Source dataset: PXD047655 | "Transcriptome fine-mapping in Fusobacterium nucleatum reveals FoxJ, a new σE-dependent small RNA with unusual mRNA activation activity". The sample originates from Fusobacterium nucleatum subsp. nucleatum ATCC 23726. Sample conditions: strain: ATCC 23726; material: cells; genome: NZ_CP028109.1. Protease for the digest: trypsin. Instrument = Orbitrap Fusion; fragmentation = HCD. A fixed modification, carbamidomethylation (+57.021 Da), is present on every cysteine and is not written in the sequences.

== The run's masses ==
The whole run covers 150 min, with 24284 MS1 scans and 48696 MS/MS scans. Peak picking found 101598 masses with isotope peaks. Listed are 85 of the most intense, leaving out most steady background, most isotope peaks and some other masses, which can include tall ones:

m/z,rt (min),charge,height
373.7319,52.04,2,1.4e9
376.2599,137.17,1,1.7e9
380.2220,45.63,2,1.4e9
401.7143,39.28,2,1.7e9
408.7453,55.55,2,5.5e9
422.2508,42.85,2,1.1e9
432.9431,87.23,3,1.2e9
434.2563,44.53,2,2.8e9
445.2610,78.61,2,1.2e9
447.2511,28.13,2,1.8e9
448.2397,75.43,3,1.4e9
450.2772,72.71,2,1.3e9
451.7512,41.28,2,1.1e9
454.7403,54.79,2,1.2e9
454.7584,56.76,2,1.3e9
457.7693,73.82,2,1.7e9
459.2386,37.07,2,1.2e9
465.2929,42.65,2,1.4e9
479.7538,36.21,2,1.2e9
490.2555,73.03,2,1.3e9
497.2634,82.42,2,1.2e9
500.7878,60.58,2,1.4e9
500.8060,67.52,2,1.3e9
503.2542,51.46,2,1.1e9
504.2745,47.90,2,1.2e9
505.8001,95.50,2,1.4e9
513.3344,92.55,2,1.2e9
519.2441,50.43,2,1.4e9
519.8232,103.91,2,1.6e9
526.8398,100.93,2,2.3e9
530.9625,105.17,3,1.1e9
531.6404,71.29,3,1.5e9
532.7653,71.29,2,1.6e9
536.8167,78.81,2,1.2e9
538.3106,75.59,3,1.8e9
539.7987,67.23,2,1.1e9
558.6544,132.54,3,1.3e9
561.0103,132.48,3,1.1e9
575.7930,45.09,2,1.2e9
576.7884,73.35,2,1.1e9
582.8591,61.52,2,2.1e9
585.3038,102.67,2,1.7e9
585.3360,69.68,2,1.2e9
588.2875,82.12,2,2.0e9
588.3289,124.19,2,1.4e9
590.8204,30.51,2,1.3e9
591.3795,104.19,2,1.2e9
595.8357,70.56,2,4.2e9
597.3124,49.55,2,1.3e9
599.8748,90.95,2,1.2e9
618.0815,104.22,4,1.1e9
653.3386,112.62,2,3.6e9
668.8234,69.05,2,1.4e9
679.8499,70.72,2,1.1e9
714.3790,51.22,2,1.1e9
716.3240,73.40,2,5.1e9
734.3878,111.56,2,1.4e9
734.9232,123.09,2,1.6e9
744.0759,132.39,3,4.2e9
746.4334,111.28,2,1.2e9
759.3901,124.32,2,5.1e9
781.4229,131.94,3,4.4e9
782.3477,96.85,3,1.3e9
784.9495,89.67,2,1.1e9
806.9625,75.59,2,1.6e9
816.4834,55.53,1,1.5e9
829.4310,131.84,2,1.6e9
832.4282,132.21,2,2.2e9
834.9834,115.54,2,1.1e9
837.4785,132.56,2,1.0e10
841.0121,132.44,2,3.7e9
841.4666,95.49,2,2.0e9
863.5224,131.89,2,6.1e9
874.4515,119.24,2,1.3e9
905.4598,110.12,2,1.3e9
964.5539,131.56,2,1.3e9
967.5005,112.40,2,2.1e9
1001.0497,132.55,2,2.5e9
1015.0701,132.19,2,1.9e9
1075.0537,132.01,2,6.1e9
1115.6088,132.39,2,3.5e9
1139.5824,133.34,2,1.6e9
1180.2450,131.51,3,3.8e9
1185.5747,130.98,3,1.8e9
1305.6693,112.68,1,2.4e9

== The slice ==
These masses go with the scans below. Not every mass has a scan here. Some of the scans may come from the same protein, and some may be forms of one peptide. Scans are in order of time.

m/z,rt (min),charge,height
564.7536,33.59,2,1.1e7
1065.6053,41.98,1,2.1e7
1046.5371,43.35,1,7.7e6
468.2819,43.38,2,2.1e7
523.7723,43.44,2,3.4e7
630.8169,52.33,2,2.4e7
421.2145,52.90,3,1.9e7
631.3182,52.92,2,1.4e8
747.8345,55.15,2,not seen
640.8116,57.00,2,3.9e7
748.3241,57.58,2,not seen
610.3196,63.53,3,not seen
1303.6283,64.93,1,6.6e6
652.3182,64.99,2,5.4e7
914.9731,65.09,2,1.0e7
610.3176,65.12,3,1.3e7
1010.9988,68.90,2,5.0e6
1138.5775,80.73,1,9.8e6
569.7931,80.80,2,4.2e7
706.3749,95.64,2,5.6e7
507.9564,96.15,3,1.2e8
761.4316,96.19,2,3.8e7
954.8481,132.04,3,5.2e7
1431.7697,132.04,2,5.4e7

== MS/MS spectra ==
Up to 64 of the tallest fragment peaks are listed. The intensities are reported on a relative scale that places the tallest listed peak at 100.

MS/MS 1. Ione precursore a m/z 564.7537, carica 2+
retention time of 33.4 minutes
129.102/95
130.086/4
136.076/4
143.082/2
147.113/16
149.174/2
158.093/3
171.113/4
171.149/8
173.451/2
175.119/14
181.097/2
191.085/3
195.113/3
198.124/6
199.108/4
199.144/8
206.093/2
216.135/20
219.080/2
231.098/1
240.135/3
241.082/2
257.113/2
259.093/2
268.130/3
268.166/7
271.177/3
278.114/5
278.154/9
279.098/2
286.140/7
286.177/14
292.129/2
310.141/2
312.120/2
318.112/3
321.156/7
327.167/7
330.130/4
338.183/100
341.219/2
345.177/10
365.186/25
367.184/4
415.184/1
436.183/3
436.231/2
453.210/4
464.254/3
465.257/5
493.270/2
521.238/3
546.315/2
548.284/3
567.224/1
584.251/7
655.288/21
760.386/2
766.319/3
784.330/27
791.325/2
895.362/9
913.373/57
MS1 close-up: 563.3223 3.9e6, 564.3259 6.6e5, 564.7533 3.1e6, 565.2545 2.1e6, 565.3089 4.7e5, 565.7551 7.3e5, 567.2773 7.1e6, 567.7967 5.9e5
Interpreted peaks: 175.119 is y1, 338.183 is y2, 453.210 is y3, 584.251 is y4, 655.288 is y5, 784.330 is y6, 913.373 is y7, 521.238 is y8^2, 216.135 is b2, 345.177 is b3, 791.325 is b7, 158.093 is y1-NH3, 321.156 is y2-NH3, 436.183 is y3-NH3, 567.224 is y4-NH3, 766.319 is y6-H2O, 895.362 is y7-H2O, 198.124 is b2-H2O, 199.108 is b2-NH3, 327.167 is b3-H2O, 231.098 is internal-EE-CO, 241.082 is internal-EE-H2O, 259.093 is internal-EE, 279.098 is internal-DY, 312.120 is internal-EEA-H2O, 318.112 is internal-AMD, 330.130 is internal-EEA, 136.076 is imm(Y)
Rank 1: SKEEAMDYR 99%

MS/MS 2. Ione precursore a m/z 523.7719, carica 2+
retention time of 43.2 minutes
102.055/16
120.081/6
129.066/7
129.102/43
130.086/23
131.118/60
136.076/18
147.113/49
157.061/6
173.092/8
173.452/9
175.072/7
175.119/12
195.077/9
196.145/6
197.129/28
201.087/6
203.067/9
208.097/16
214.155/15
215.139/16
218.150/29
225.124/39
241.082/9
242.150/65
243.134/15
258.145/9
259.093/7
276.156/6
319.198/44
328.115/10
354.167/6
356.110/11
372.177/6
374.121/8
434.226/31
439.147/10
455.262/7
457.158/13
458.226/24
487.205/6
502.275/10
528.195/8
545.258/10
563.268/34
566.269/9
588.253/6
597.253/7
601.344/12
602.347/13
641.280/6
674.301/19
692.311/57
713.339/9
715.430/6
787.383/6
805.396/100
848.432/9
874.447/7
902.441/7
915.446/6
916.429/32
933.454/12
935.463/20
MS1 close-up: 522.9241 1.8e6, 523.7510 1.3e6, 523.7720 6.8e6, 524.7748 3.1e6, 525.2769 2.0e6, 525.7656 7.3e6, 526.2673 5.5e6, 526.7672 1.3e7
Interpreted peaks: 147.113 is y1, 218.150 is y2, 319.198 is y3, 434.226 is y4, 563.268 is y5, 692.311 is y6, 805.396 is y7, 933.454 is y8, 242.150 is b2, 129.102 is y1-H2O, 130.086 is y1-NH3, 545.258 is y5-H2O, 674.301 is y6-H2O, 787.383 is y7-H2O, 915.446 is y8-H2O, 916.429 is y8-NH3, 458.226 is y8-H2O^2, 225.124 is b2-NH3, 214.155 is a2, 173.092 is internal-TA, 215.139 is internal-IE-CO, 241.082 is internal-EE-H2O, 243.134 is internal-IE, 259.093 is internal-EE, 354.167 is internal-IEE-H2O, 356.110 is internal-EED-H2O, 372.177 is internal-IEE, 374.121 is internal-EED, 487.205 is internal-IEED, 102.055 is imm(E)
Rank 1: IQIEEDTAK 99%

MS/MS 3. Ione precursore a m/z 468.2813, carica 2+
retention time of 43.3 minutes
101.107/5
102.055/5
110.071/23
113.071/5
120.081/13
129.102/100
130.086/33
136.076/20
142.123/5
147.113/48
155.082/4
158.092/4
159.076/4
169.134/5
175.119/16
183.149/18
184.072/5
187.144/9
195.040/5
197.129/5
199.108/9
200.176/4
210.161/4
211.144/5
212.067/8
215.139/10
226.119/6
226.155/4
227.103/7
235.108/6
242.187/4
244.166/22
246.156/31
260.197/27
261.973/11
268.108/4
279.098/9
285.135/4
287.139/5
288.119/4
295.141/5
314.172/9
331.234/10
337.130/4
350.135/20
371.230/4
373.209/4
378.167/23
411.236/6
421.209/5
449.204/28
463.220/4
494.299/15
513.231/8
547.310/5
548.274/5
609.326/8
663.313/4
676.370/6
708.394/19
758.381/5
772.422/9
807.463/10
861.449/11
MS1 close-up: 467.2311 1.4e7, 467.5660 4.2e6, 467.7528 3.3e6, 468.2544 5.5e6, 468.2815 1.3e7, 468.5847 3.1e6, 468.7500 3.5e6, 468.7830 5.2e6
Interpreted peaks: 147.113 is y1, 260.197 is y2, 331.234 is y3, 494.299 is y4, 609.326 is y5, 708.394 is y6, 807.463 is y7, 676.370 is b6, 129.102 is y1-H2O, 130.086 is y1-NH3, 242.187 is y2-H2O, 210.161 is b2-H2O, 211.144 is b2-NH3, 772.422 is b7-NH3, 101.107 is a1, 200.176 is a2, 314.172 is internal-VVD, 350.135 is internal-DYA, 378.167 is internal-VDY, 449.204 is internal-VDYA, 463.220 is internal-DYAI, 136.076 is imm(Y)
Rank 1: KVVDYAIK 99%

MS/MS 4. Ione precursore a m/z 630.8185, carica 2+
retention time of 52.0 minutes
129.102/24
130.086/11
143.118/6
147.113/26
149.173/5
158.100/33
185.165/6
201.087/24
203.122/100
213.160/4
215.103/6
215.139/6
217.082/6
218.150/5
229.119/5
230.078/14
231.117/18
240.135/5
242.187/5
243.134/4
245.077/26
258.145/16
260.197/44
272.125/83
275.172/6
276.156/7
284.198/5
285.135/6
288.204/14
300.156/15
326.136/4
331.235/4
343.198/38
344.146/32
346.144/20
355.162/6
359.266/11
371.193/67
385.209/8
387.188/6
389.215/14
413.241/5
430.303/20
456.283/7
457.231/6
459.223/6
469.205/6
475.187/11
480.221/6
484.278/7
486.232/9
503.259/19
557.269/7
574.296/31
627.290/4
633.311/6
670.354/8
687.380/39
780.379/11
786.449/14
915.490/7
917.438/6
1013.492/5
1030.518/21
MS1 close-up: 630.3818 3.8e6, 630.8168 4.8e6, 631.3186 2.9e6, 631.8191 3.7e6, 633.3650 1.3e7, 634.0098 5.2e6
Interpreted peaks: 147.113 is y1, 275.172 is y2, 389.215 is y3, 503.259 is y4, 574.296 is y5, 687.380 is y6, 786.449 is y7, 915.490 is y8, 1030.518 is y9, 231.117 is b2, 346.144 is b3, 475.187 is b4, 129.102 is y1-H2O, 130.086 is y1-NH3, 258.145 is y2-NH3, 486.232 is y4-NH3, 557.269 is y5-NH3, 670.354 is y6-NH3, 1013.492 is y9-NH3, 203.122 is a2, 284.198 is internal-VLA, 326.136 is internal-VDE-H2O, 344.146 is internal-VDE, 413.241 is internal-EVLA, 457.231 is internal-DEVL
Rank 1: MVDEVLANNQK 99%
Further peaks fit a co-eluting peptide: NDIHFVEEEK, charge 2, m/z 630.30; its peaks: 230.078 is b2, 276.156 is y2, 480.221 is b4, 627.290 is b5, 633.311 is y5, 780.379 is y6, 917.438 is y7

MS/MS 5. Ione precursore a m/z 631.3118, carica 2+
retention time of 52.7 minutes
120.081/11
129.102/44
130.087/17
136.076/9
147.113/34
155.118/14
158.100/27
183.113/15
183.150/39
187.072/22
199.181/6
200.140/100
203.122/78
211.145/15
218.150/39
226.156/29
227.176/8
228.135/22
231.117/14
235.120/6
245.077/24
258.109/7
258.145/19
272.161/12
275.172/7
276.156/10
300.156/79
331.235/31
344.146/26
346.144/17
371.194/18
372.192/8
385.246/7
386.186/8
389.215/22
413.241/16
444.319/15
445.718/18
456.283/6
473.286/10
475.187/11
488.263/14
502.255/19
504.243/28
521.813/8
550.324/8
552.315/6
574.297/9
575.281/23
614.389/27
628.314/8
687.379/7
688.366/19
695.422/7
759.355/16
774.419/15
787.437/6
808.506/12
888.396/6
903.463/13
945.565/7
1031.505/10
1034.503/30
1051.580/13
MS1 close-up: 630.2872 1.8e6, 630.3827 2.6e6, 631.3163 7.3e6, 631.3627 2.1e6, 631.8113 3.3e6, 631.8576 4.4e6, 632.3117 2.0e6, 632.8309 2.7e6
Compared with scan 4, the neutral mass is about 0.99 Da heavier. Shared peaks include that scan's b2, b3, b4, y1, y2 and y3. Shifted by that mass: scan 4's y4 to 504.243, y5 to 575.281, y6 to 688.366, y7 to 787.437, y9 to 1031.505.
Interpreted peaks: 147.113 is y1, 275.172 is y2, 389.215 is y3, 504.243 is y4, 575.281 is y5, 688.366 is y6, 787.437 is y7, 1031.505 is y9, 231.117 is b2, 346.144 is b3, 475.187 is b4, 129.102 is y1-H2O, 130.087 is y1-NH3, 258.145 is y2-NH3, 372.192 is y3-NH3, 203.122 is a2, 300.156 is internal-LAN(deam), 344.146 is internal-VDE, 413.241 is internal-EVLA
Rank 1: MVDEVLAN(deam)NQK 98%

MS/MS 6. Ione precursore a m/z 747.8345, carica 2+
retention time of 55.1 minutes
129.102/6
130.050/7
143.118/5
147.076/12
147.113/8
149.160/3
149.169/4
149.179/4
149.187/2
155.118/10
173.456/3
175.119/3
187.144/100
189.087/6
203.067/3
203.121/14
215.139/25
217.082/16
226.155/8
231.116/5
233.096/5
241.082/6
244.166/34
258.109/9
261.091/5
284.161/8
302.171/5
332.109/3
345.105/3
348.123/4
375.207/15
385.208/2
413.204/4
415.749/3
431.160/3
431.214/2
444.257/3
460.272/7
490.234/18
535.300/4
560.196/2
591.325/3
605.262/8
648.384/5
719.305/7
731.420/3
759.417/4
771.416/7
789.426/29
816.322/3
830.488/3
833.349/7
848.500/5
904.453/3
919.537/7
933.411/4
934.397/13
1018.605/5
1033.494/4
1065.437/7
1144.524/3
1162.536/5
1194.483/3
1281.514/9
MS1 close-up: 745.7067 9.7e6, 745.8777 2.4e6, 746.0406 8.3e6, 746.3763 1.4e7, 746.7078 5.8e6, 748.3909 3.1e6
Interpreted peaks: 147.113 is y1, 244.166 is y2, 375.207 is y3, 490.234 is y4, 933.411 is y8, 215.139 is b2, 302.171 is b3, 431.214 is b4, 129.102 is y1-H2O, 226.155 is y2-H2O, 284.161 is b3-H2O, 413.204 is b4-H2O, 187.144 is a2, 189.087 is internal-SE-CO, 217.082 is internal-SE, 233.096 is internal-MT, 261.091 is internal-EM, 348.123 is internal-SEM
Rank 1: TLSEMTNNNDMPK 99%

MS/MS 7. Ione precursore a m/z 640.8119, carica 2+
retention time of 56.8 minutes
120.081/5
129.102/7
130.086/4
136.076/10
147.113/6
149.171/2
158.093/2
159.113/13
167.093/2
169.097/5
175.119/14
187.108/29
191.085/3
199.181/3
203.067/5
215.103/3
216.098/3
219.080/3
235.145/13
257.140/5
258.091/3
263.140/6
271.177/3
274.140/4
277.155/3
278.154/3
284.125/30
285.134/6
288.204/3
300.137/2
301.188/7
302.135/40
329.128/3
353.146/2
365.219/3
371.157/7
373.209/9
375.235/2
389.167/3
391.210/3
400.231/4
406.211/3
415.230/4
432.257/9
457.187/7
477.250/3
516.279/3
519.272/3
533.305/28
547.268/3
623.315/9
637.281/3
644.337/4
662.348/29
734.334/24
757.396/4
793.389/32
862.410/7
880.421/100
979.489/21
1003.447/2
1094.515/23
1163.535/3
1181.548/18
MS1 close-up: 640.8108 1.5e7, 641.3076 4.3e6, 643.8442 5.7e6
Interpreted peaks: 175.119 is y1, 288.204 is y2, 375.235 is y3, 432.257 is y4, 533.305 is y5, 662.348 is y6, 793.389 is y7, 880.421 is y8, 979.489 is y9, 1094.515 is y10, 1181.548 is y11, 187.108 is b2, 302.135 is b3, 158.093 is y1-NH3, 271.177 is y2-NH3, 415.230 is y4-NH3, 516.279 is y5-NH3, 644.337 is y6-H2O, 862.410 is y8-H2O, 1163.535 is y11-H2O, 169.097 is b2-H2O, 284.125 is b3-H2O, 159.113 is a2, 274.140 is a3, 191.085 is internal-SM-CO, 203.067 is internal-SD, 215.103 is internal-DV, 219.080 is internal-SM, 389.167 is internal-SDVS
Rank 1: VSDVSMETGSLR 99%
Further peaks fit a co-eluting peptide: YVFHPCAQMK, charge 2, m/z 640.80; its peaks: 147.113 is y1, 263.140 is b2, 278.154 is y2, 406.211 is y3, 477.250 is y4, 547.268 is b4, 637.281 is y5, 734.334 is y6, 1003.447 is b8

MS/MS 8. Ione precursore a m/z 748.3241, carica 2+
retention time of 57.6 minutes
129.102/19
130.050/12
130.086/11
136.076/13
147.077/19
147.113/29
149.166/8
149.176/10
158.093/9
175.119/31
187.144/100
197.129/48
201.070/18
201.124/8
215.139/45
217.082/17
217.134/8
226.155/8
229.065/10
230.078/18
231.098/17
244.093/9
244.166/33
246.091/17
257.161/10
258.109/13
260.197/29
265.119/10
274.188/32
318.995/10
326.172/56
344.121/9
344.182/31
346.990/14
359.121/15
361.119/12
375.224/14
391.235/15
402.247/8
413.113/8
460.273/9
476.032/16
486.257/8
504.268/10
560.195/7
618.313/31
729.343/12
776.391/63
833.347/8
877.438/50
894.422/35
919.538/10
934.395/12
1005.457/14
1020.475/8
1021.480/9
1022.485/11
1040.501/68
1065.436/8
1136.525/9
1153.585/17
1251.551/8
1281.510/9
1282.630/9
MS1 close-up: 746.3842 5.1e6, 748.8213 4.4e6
Interpreted peaks: 147.113 is y1, 244.166 is y2, 833.347 is y7, 934.395 is y8, 1065.436 is y9, 1281.510 is y11, 215.139 is b2, 129.102 is y1-H2O, 130.086 is y1-NH3, 226.155 is y2-H2O, 197.129 is b2-H2O, 187.144 is a2, 344.121 is internal-NN(deam)N, 361.119 is internal-NDM
Rank 1: TLSEMTNN(deam)NDMPK 35%; or TLSEMTN(deam)NNDMPK 35%; or TLSEMTNNN(deam)DMPK 30%
These differ only in where the modification sits.

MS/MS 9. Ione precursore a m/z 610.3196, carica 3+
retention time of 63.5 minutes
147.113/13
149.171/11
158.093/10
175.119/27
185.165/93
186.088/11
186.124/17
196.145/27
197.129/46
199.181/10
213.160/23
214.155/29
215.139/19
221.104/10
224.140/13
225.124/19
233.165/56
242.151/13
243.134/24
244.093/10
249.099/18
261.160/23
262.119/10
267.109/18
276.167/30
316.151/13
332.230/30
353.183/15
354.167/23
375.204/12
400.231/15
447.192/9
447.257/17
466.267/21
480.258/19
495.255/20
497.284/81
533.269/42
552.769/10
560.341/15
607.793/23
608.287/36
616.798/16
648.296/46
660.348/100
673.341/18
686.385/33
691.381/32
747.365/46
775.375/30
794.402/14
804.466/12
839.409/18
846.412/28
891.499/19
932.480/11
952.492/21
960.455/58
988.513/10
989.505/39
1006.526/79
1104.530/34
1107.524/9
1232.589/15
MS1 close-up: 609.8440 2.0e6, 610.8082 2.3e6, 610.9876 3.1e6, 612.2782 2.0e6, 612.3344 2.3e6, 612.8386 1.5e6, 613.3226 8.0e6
Interpreted peaks: 175.119 is y1, 276.167 is y2, 533.269 is y4, 648.296 is y5, 747.365 is y6, 932.480 is y8, 989.505 is y9, 495.255 is y9^2, 1232.589 is y11, 616.798 is y11^2, 673.341 is y12^2, 794.402 is y14^2, 242.151 is b2, 158.093 is y1-NH3, 607.793 is y11-H2O^2, 608.287 is y11-NH3^2, 224.140 is b2-H2O, 225.124 is b2-NH3, 353.183 is b3-H2O, 354.167 is b3-NH3, 466.267 is b4-H2O, 214.155 is a2
Rank 1: QIELIENGGKVDQETR 99%
Further peaks fit a co-eluting peptide: LFNADYPPQR, charge 2, m/z 610.81; its peaks: 261.160 is b2, 375.204 is b3, 400.231 is y3, 497.284 is y4, 660.348 is y5, 775.375 is y6, 846.412 is y7, 960.455 is y8, 1107.524 is y9

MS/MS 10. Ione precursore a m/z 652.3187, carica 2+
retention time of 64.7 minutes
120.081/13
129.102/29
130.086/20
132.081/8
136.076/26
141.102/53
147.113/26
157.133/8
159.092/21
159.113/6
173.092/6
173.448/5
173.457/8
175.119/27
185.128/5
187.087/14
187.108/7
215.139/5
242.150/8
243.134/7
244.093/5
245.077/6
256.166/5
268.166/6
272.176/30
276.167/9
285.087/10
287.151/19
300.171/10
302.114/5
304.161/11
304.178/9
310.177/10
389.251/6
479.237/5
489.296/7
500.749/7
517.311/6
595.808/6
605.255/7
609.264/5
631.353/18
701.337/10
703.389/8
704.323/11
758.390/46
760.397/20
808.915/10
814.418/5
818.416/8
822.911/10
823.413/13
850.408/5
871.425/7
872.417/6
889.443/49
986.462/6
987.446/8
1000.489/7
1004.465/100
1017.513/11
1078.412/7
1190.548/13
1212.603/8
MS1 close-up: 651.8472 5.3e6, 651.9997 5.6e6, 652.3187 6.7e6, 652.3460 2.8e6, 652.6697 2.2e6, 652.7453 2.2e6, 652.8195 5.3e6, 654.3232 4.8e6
Interpreted peaks: 175.119 is y1, 276.167 is y2, 389.251 is y3, 517.311 is y4, 631.353 is y5, 760.397 is y6, 889.443 is y7, 1004.465 is y8, 1190.548 is y9, 300.171 is b2, 871.425 is y7-H2O, 872.417 is y7-NH3, 986.462 is y8-H2O, 987.446 is y8-NH3, 272.176 is a2, 159.092 is imm(W)
Rank 1: LWDEENQITR 99%

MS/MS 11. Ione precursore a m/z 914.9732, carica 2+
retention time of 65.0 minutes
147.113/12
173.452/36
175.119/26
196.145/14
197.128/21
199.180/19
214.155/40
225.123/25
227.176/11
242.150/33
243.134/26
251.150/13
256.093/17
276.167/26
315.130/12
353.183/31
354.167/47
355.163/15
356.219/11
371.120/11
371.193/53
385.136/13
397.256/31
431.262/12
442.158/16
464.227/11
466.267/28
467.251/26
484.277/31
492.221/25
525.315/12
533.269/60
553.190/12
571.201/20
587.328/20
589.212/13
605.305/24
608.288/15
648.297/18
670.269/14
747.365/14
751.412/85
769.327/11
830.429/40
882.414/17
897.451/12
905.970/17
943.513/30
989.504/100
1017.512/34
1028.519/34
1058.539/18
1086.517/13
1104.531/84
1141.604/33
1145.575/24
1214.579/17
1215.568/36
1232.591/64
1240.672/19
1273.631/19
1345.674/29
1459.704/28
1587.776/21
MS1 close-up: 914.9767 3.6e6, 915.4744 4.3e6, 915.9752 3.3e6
The same neutral mass as scan 9, in a different charge state. The peaks in common include that scan's b2, y1, y2, y4, y5, y6, y9 and y11.
Interpreted peaks: 175.119 is y1, 276.167 is y2, 533.269 is y4, 648.297 is y5, 747.365 is y6, 989.504 is y9, 1232.591 is y11, 1345.674 is y12, 242.150 is b2, 371.193 is b3, 484.277 is b4, 1086.517 is y10-NH3, 1214.579 is y11-H2O, 1215.568 is y11-NH3, 608.288 is y11-NH3^2, 225.123 is b2-NH3, 353.183 is b3-H2O, 354.167 is b3-NH3, 466.267 is b4-H2O, 467.251 is b4-NH3, 214.155 is a2, 905.970 is precursor-H2O^2, 199.180 is internal-LI-CO, 227.176 is internal-LI, 243.134 is internal-IE, 356.219 is internal-IEL
Rank 1: QIELIENGGKVDQETR 99%
Further peaks fit a co-eluting peptide: ADDGTEVINYPEQHIK, charge 2, m/z 914.94; its peaks: 147.113 is y1, 397.256 is y3, 525.315 is y4, 589.212 is b6, 751.412 is y6, 1028.519 is y8, 1141.604 is y9, 1240.672 is y10

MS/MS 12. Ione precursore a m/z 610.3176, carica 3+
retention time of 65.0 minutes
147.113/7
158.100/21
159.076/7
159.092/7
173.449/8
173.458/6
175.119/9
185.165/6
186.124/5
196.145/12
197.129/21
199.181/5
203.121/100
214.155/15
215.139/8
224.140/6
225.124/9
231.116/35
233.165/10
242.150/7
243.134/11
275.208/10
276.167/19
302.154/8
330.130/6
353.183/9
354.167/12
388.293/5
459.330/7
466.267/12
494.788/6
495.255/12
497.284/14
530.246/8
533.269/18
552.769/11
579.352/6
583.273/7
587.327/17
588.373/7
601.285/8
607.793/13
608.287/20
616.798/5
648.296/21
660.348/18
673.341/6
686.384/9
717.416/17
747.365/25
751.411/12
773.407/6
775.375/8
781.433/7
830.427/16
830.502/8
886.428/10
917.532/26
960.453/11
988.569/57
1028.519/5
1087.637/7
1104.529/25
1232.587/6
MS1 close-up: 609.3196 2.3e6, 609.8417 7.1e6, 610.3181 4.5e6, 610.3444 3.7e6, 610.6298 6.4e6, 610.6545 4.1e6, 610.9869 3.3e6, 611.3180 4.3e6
Same neutral mass as scan 11, in a different charge state and at about the same time. Shared peaks include scan 11's b2, y1, y2, y4, y5, y6 and y11.
Interpreted peaks: 175.119 is y1, 276.167 is y2, 533.269 is y4, 648.296 is y5, 747.365 is y6, 495.255 is y9^2, 1232.587 is y11, 616.798 is y11^2, 673.341 is y12^2, 242.150 is b2, 607.793 is y11-H2O^2, 608.287 is y11-NH3^2, 224.140 is b2-H2O, 225.124 is b2-NH3, 353.183 is b3-H2O, 354.167 is b3-NH3, 466.267 is b4-H2O, 579.352 is b5-H2O, 214.155 is a2
Rank 1: QIELIENGGKVDQETR 99%
Further peaks fit a co-eluting peptide: MVASIEEAIKK, charge 2, m/z 609.84; its peaks: 147.113 is y1, 231.116 is b2, 275.208 is y2, 302.154 is b3, 388.293 is y3, 459.330 is y4, 588.373 is y5, 717.416 is y6, 830.502 is y7, 917.532 is y8, 988.569 is y9, 1087.637 is y10

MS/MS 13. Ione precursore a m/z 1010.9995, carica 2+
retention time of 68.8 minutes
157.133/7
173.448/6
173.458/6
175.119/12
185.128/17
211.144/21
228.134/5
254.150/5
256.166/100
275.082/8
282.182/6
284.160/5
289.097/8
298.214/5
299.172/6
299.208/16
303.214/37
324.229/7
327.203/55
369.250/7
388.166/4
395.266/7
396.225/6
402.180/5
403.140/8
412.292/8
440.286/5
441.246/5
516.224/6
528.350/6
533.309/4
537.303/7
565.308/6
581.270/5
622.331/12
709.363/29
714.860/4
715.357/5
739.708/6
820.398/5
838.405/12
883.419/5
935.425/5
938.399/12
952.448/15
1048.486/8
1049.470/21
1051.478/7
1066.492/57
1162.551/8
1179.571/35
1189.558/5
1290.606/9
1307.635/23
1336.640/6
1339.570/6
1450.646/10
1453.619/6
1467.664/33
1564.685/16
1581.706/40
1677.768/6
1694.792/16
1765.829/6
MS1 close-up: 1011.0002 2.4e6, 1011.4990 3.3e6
Interpreted peaks: 303.214 is y2, 565.308 is y4, 622.331 is y5, 709.363 is y6, 838.405 is y7, 952.448 is y8, 1066.492 is y9, 1179.571 is y10, 1307.635 is y11, 1467.664 is y12, 1581.706 is y13, 1694.792 is y14, 1765.829 is y15, 883.419 is y15^2, 256.166 is b3, 327.203 is b4, 440.286 is b5, 820.398 is y7-H2O, 935.425 is y8-NH3, 1048.486 is y9-H2O, 1049.470 is y9-NH3, 1162.551 is y10-NH3, 1290.606 is y11-NH3, 1450.646 is y12-NH3, 1564.685 is y13-NH3, 1677.768 is y14-NH3, 537.303 is b6-NH3, 299.208 is a4, 412.292 is a5, 157.133 is internal-AL-CO, 185.128 is internal-AL, 228.134 is internal-LN, 275.082 is internal-NC, 289.097 is internal-CQ, 298.214 is internal-LAL, 299.172 is internal-ALN, 369.250 is internal-ALAL, 388.166 is internal-LNC, 402.180 is internal-CQI, 403.140 is internal-NCQ, 516.224 is internal-LNCQ
Rank 1: AALALNCQINNESGFDRK 99%

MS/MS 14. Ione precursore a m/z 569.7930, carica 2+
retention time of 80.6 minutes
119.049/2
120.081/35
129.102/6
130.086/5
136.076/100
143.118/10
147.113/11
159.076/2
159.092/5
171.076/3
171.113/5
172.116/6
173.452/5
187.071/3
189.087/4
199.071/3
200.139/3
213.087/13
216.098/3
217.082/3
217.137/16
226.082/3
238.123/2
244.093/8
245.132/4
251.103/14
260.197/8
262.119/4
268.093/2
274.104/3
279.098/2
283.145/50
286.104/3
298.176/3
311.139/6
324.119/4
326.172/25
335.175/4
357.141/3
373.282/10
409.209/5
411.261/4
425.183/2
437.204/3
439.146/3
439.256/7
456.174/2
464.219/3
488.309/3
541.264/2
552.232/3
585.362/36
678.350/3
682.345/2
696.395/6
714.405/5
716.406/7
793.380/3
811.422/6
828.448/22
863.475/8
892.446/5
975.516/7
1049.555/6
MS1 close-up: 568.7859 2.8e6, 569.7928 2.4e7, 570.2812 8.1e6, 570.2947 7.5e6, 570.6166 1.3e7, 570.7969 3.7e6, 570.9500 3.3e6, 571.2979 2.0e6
Interpreted peaks: 147.113 is y1, 260.197 is y2, 373.282 is y3, 488.309 is y4, 585.362 is y5, 714.405 is y6, 828.448 is y7, 975.516 is y8, 311.139 is b2, 425.183 is b3, 129.102 is y1-H2O, 130.086 is y1-NH3, 696.395 is y6-H2O, 811.422 is y7-NH3, 283.145 is a2, 213.087 is internal-PD, 216.098 is internal-NE-CO, 226.082 is internal-NE-H2O, 244.093 is internal-NE, 262.119 is internal-FN, 326.172 is internal-PDL, 439.256 is internal-PDLL, 456.174 is internal-NEPD, 120.081 is imm(F), 136.076 is imm(Y)
Rank 1: YFNEPDLLK 99%

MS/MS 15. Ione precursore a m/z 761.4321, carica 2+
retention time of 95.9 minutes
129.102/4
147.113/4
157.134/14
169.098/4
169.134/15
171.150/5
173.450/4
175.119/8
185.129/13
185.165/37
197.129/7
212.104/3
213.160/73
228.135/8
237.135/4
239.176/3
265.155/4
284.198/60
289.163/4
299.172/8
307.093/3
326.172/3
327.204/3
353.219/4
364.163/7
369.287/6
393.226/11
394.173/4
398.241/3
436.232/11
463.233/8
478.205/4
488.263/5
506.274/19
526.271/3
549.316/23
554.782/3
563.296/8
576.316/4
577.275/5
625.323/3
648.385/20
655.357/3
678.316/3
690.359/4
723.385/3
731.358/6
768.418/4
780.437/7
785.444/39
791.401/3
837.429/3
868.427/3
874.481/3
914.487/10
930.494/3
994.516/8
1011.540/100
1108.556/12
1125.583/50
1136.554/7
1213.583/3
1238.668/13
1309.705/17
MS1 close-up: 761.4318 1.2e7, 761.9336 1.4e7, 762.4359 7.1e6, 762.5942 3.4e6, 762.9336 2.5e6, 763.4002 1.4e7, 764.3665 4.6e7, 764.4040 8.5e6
Interpreted peaks: 175.119 is y1, 289.163 is y2, 436.232 is y3, 549.316 is y4, 648.385 is y5, 785.444 is y6, 393.226 is y6^2, 914.487 is y7, 1011.540 is y8, 506.274 is y8^2, 1125.583 is y9, 563.296 is y9^2, 1238.668 is y10, 1309.705 is y11, 655.357 is y11^2, 213.160 is b2, 284.198 is b3, 874.481 is b8, 768.418 is y6-NH3, 994.516 is y8-NH3, 1108.556 is y9-NH3, 554.782 is y9-NH3^2, 185.165 is a2, 157.134 is internal-LA-CO, 185.129 is internal-LA, 212.104 is internal-NP, 228.135 is internal-IN, 237.135 is internal-HV, 299.172 is internal-AIN, 364.163 is internal-PEH, 463.233 is internal-PEHV, 478.205 is internal-NPEH, 576.316 is internal-PEHVL, 723.385 is internal-PEHVLF
Rank 1: VLAINPEHVLFNR 99%

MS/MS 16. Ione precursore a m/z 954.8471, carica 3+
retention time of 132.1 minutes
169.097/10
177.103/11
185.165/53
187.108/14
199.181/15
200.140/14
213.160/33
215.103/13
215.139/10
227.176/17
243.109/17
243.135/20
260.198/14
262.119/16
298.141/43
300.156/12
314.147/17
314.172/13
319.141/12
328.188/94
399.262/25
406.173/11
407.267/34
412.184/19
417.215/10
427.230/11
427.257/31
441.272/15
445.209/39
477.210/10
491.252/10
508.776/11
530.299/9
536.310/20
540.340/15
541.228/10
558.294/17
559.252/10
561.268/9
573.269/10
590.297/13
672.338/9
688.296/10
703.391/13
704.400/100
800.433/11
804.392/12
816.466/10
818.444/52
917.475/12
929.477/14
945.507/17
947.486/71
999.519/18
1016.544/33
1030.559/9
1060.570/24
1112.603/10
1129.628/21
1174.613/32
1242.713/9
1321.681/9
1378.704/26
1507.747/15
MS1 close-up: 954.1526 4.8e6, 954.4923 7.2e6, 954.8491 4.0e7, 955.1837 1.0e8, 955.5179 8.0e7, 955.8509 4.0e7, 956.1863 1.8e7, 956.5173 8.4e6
Interpreted peaks: 260.198 is y2, 407.267 is y3, 536.310 is y4, 704.400 is y6, 818.444 is y7, 947.486 is y8, 1060.570 is y9, 1174.613 is y10, 1321.681 is y11, 1378.704 is y12, 1507.747 is y13, 213.160 is b2, 328.188 is b3, 427.257 is b4, 540.340 is b5, 945.507 is b8, 1016.544 is b9, 1129.628 is b10, 1242.713 is b11, 929.477 is y8-H2O, 999.519 is b9-NH3, 1112.603 is b10-NH3, 185.165 is a2, 399.262 is a4, 169.097 is internal-PA, 187.108 is internal-VD-CO, 199.181 is internal-LL-CO, 215.103 is internal-VD, 215.139 is internal-LE-CO, 227.176 is internal-LL, 243.109 is internal-NQ, 243.135 is internal-LE, 262.119 is internal-FN, 298.141 is internal-PAE, 300.156 is internal-LEG, 314.147 is internal-NQA, 314.172 is internal-VDV, 319.141 is internal-GFN, 406.173 is internal-YNQ, 412.184 is internal-ENPA, 427.230 is internal-NQAL, 445.209 is internal-PAEF, 477.210 is internal-YNQA, 491.252 is internal-DVLY, 558.294 is internal-PAEFI
Rank 1: LVDVLYNQALLLEGFNIENPAEFIK 99%

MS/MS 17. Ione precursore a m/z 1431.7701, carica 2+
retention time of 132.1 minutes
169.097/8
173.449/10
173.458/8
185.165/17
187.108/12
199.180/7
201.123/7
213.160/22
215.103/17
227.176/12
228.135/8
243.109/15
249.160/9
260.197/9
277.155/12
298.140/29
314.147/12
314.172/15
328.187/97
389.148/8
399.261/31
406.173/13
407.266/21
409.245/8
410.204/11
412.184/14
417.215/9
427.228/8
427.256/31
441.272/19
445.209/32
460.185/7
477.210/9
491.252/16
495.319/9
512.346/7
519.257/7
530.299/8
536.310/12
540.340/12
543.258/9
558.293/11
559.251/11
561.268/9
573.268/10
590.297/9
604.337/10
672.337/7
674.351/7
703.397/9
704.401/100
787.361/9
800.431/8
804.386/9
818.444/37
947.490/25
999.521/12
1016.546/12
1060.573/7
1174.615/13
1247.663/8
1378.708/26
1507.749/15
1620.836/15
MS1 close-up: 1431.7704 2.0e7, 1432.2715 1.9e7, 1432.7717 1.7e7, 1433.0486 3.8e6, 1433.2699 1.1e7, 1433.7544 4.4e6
The same neutral mass as scan 16, at another charge and at about the same time. Shared peaks include scan 16's y4, y6, y7, y8, y9, y10, y12 and y13.
Interpreted peaks: 260.197 is y2, 407.266 is y3, 536.310 is y4, 704.401 is y6, 818.444 is y7, 947.490 is y8, 1060.573 is y9, 1174.615 is y10, 1378.708 is y12, 1507.749 is y13, 1620.836 is y14, 213.160 is b2, 328.187 is b3, 427.256 is b4, 540.340 is b5, 1016.546 is b9, 409.245 is b4-H2O, 999.521 is b9-NH3, 185.165 is a2, 399.261 is a4, 512.346 is a5, 169.097 is internal-PA, 187.108 is internal-VD-CO, 199.180 is internal-LL-CO, 215.103 is internal-VD, 227.176 is internal-LL, 228.135 is internal-NI, 243.109 is internal-NQ, 249.160 is internal-LY-CO, 277.155 is internal-LY, 298.140 is internal-PAE, 314.147 is internal-NQA, 314.172 is internal-VDV, 406.173 is internal-YNQ, 412.184 is internal-ENPA, 427.228 is internal-NQAL, 445.209 is internal-PAEF, 477.210 is internal-YNQA, 491.252 is internal-DVLY, 519.257 is internal-LYNQ, 558.293 is internal-PAEFI
Rank 1: LVDVLYNQALLLEGFNIENPAEFIK 99%

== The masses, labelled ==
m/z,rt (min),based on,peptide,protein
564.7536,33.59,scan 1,SKEEAMDYR,gatB
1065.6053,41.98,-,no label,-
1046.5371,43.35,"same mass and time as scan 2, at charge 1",IQIEEDTAK,gatB
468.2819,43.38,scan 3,KVVDYAIK,gatB
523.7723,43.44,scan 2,IQIEEDTAK,gatB
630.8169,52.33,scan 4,MVDEVLANNQK,gatB
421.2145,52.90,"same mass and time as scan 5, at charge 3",MVDEVLAN(deam)NQK,gatB
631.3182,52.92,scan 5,MVDEVLAN(deam)NQK,gatB
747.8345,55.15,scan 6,TLSEMTNNNDMPK,htpG
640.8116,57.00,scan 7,VSDVSMETGSLR,a variant or close relative of gatB
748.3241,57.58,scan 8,TLSEMTNN(deam)NDMPK (site uncertain),htpG
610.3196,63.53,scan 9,QIELIENGGKVDQETR,gatB (or a close relative)
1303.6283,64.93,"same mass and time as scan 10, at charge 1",LWDEENQITR,gatB
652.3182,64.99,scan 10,LWDEENQITR,gatB
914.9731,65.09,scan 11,QIELIENGGKVDQETR,gatB (or a close relative)
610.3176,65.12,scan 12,QIELIENGGKVDQETR,gatB (or a close relative)
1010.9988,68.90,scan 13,AALALNCQINNESGFDRK,gatB
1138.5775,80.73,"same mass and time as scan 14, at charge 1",YFNEPDLLK,gatB
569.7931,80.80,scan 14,YFNEPDLLK,gatB
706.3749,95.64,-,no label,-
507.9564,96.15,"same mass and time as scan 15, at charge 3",VLAINPEHVLFNR,htpG
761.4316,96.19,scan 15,VLAINPEHVLFNR,htpG
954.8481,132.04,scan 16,LVDVLYNQALLLEGFNIENPAEFIK,htpG
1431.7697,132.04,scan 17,LVDVLYNQALLLEGFNIENPAEFIK,htpG

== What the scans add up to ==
- Scans 1, 2, 3, 4, 5, 7, 9, 10, 11, 12, 13 and 14: 9 peptides of Aspartyl/glutamyl-tRNA(Asn/Gln) amidotransferase subunit B (gatB, Q8R680) or of its close relatives.
- Scans 6, 8, 15, 16 and 17: 3 peptides of Chaperone protein HtpG (htpG, Q8RGH4). These scans cover residues 535-547, 551-563 and 576-600 of its 607 residues.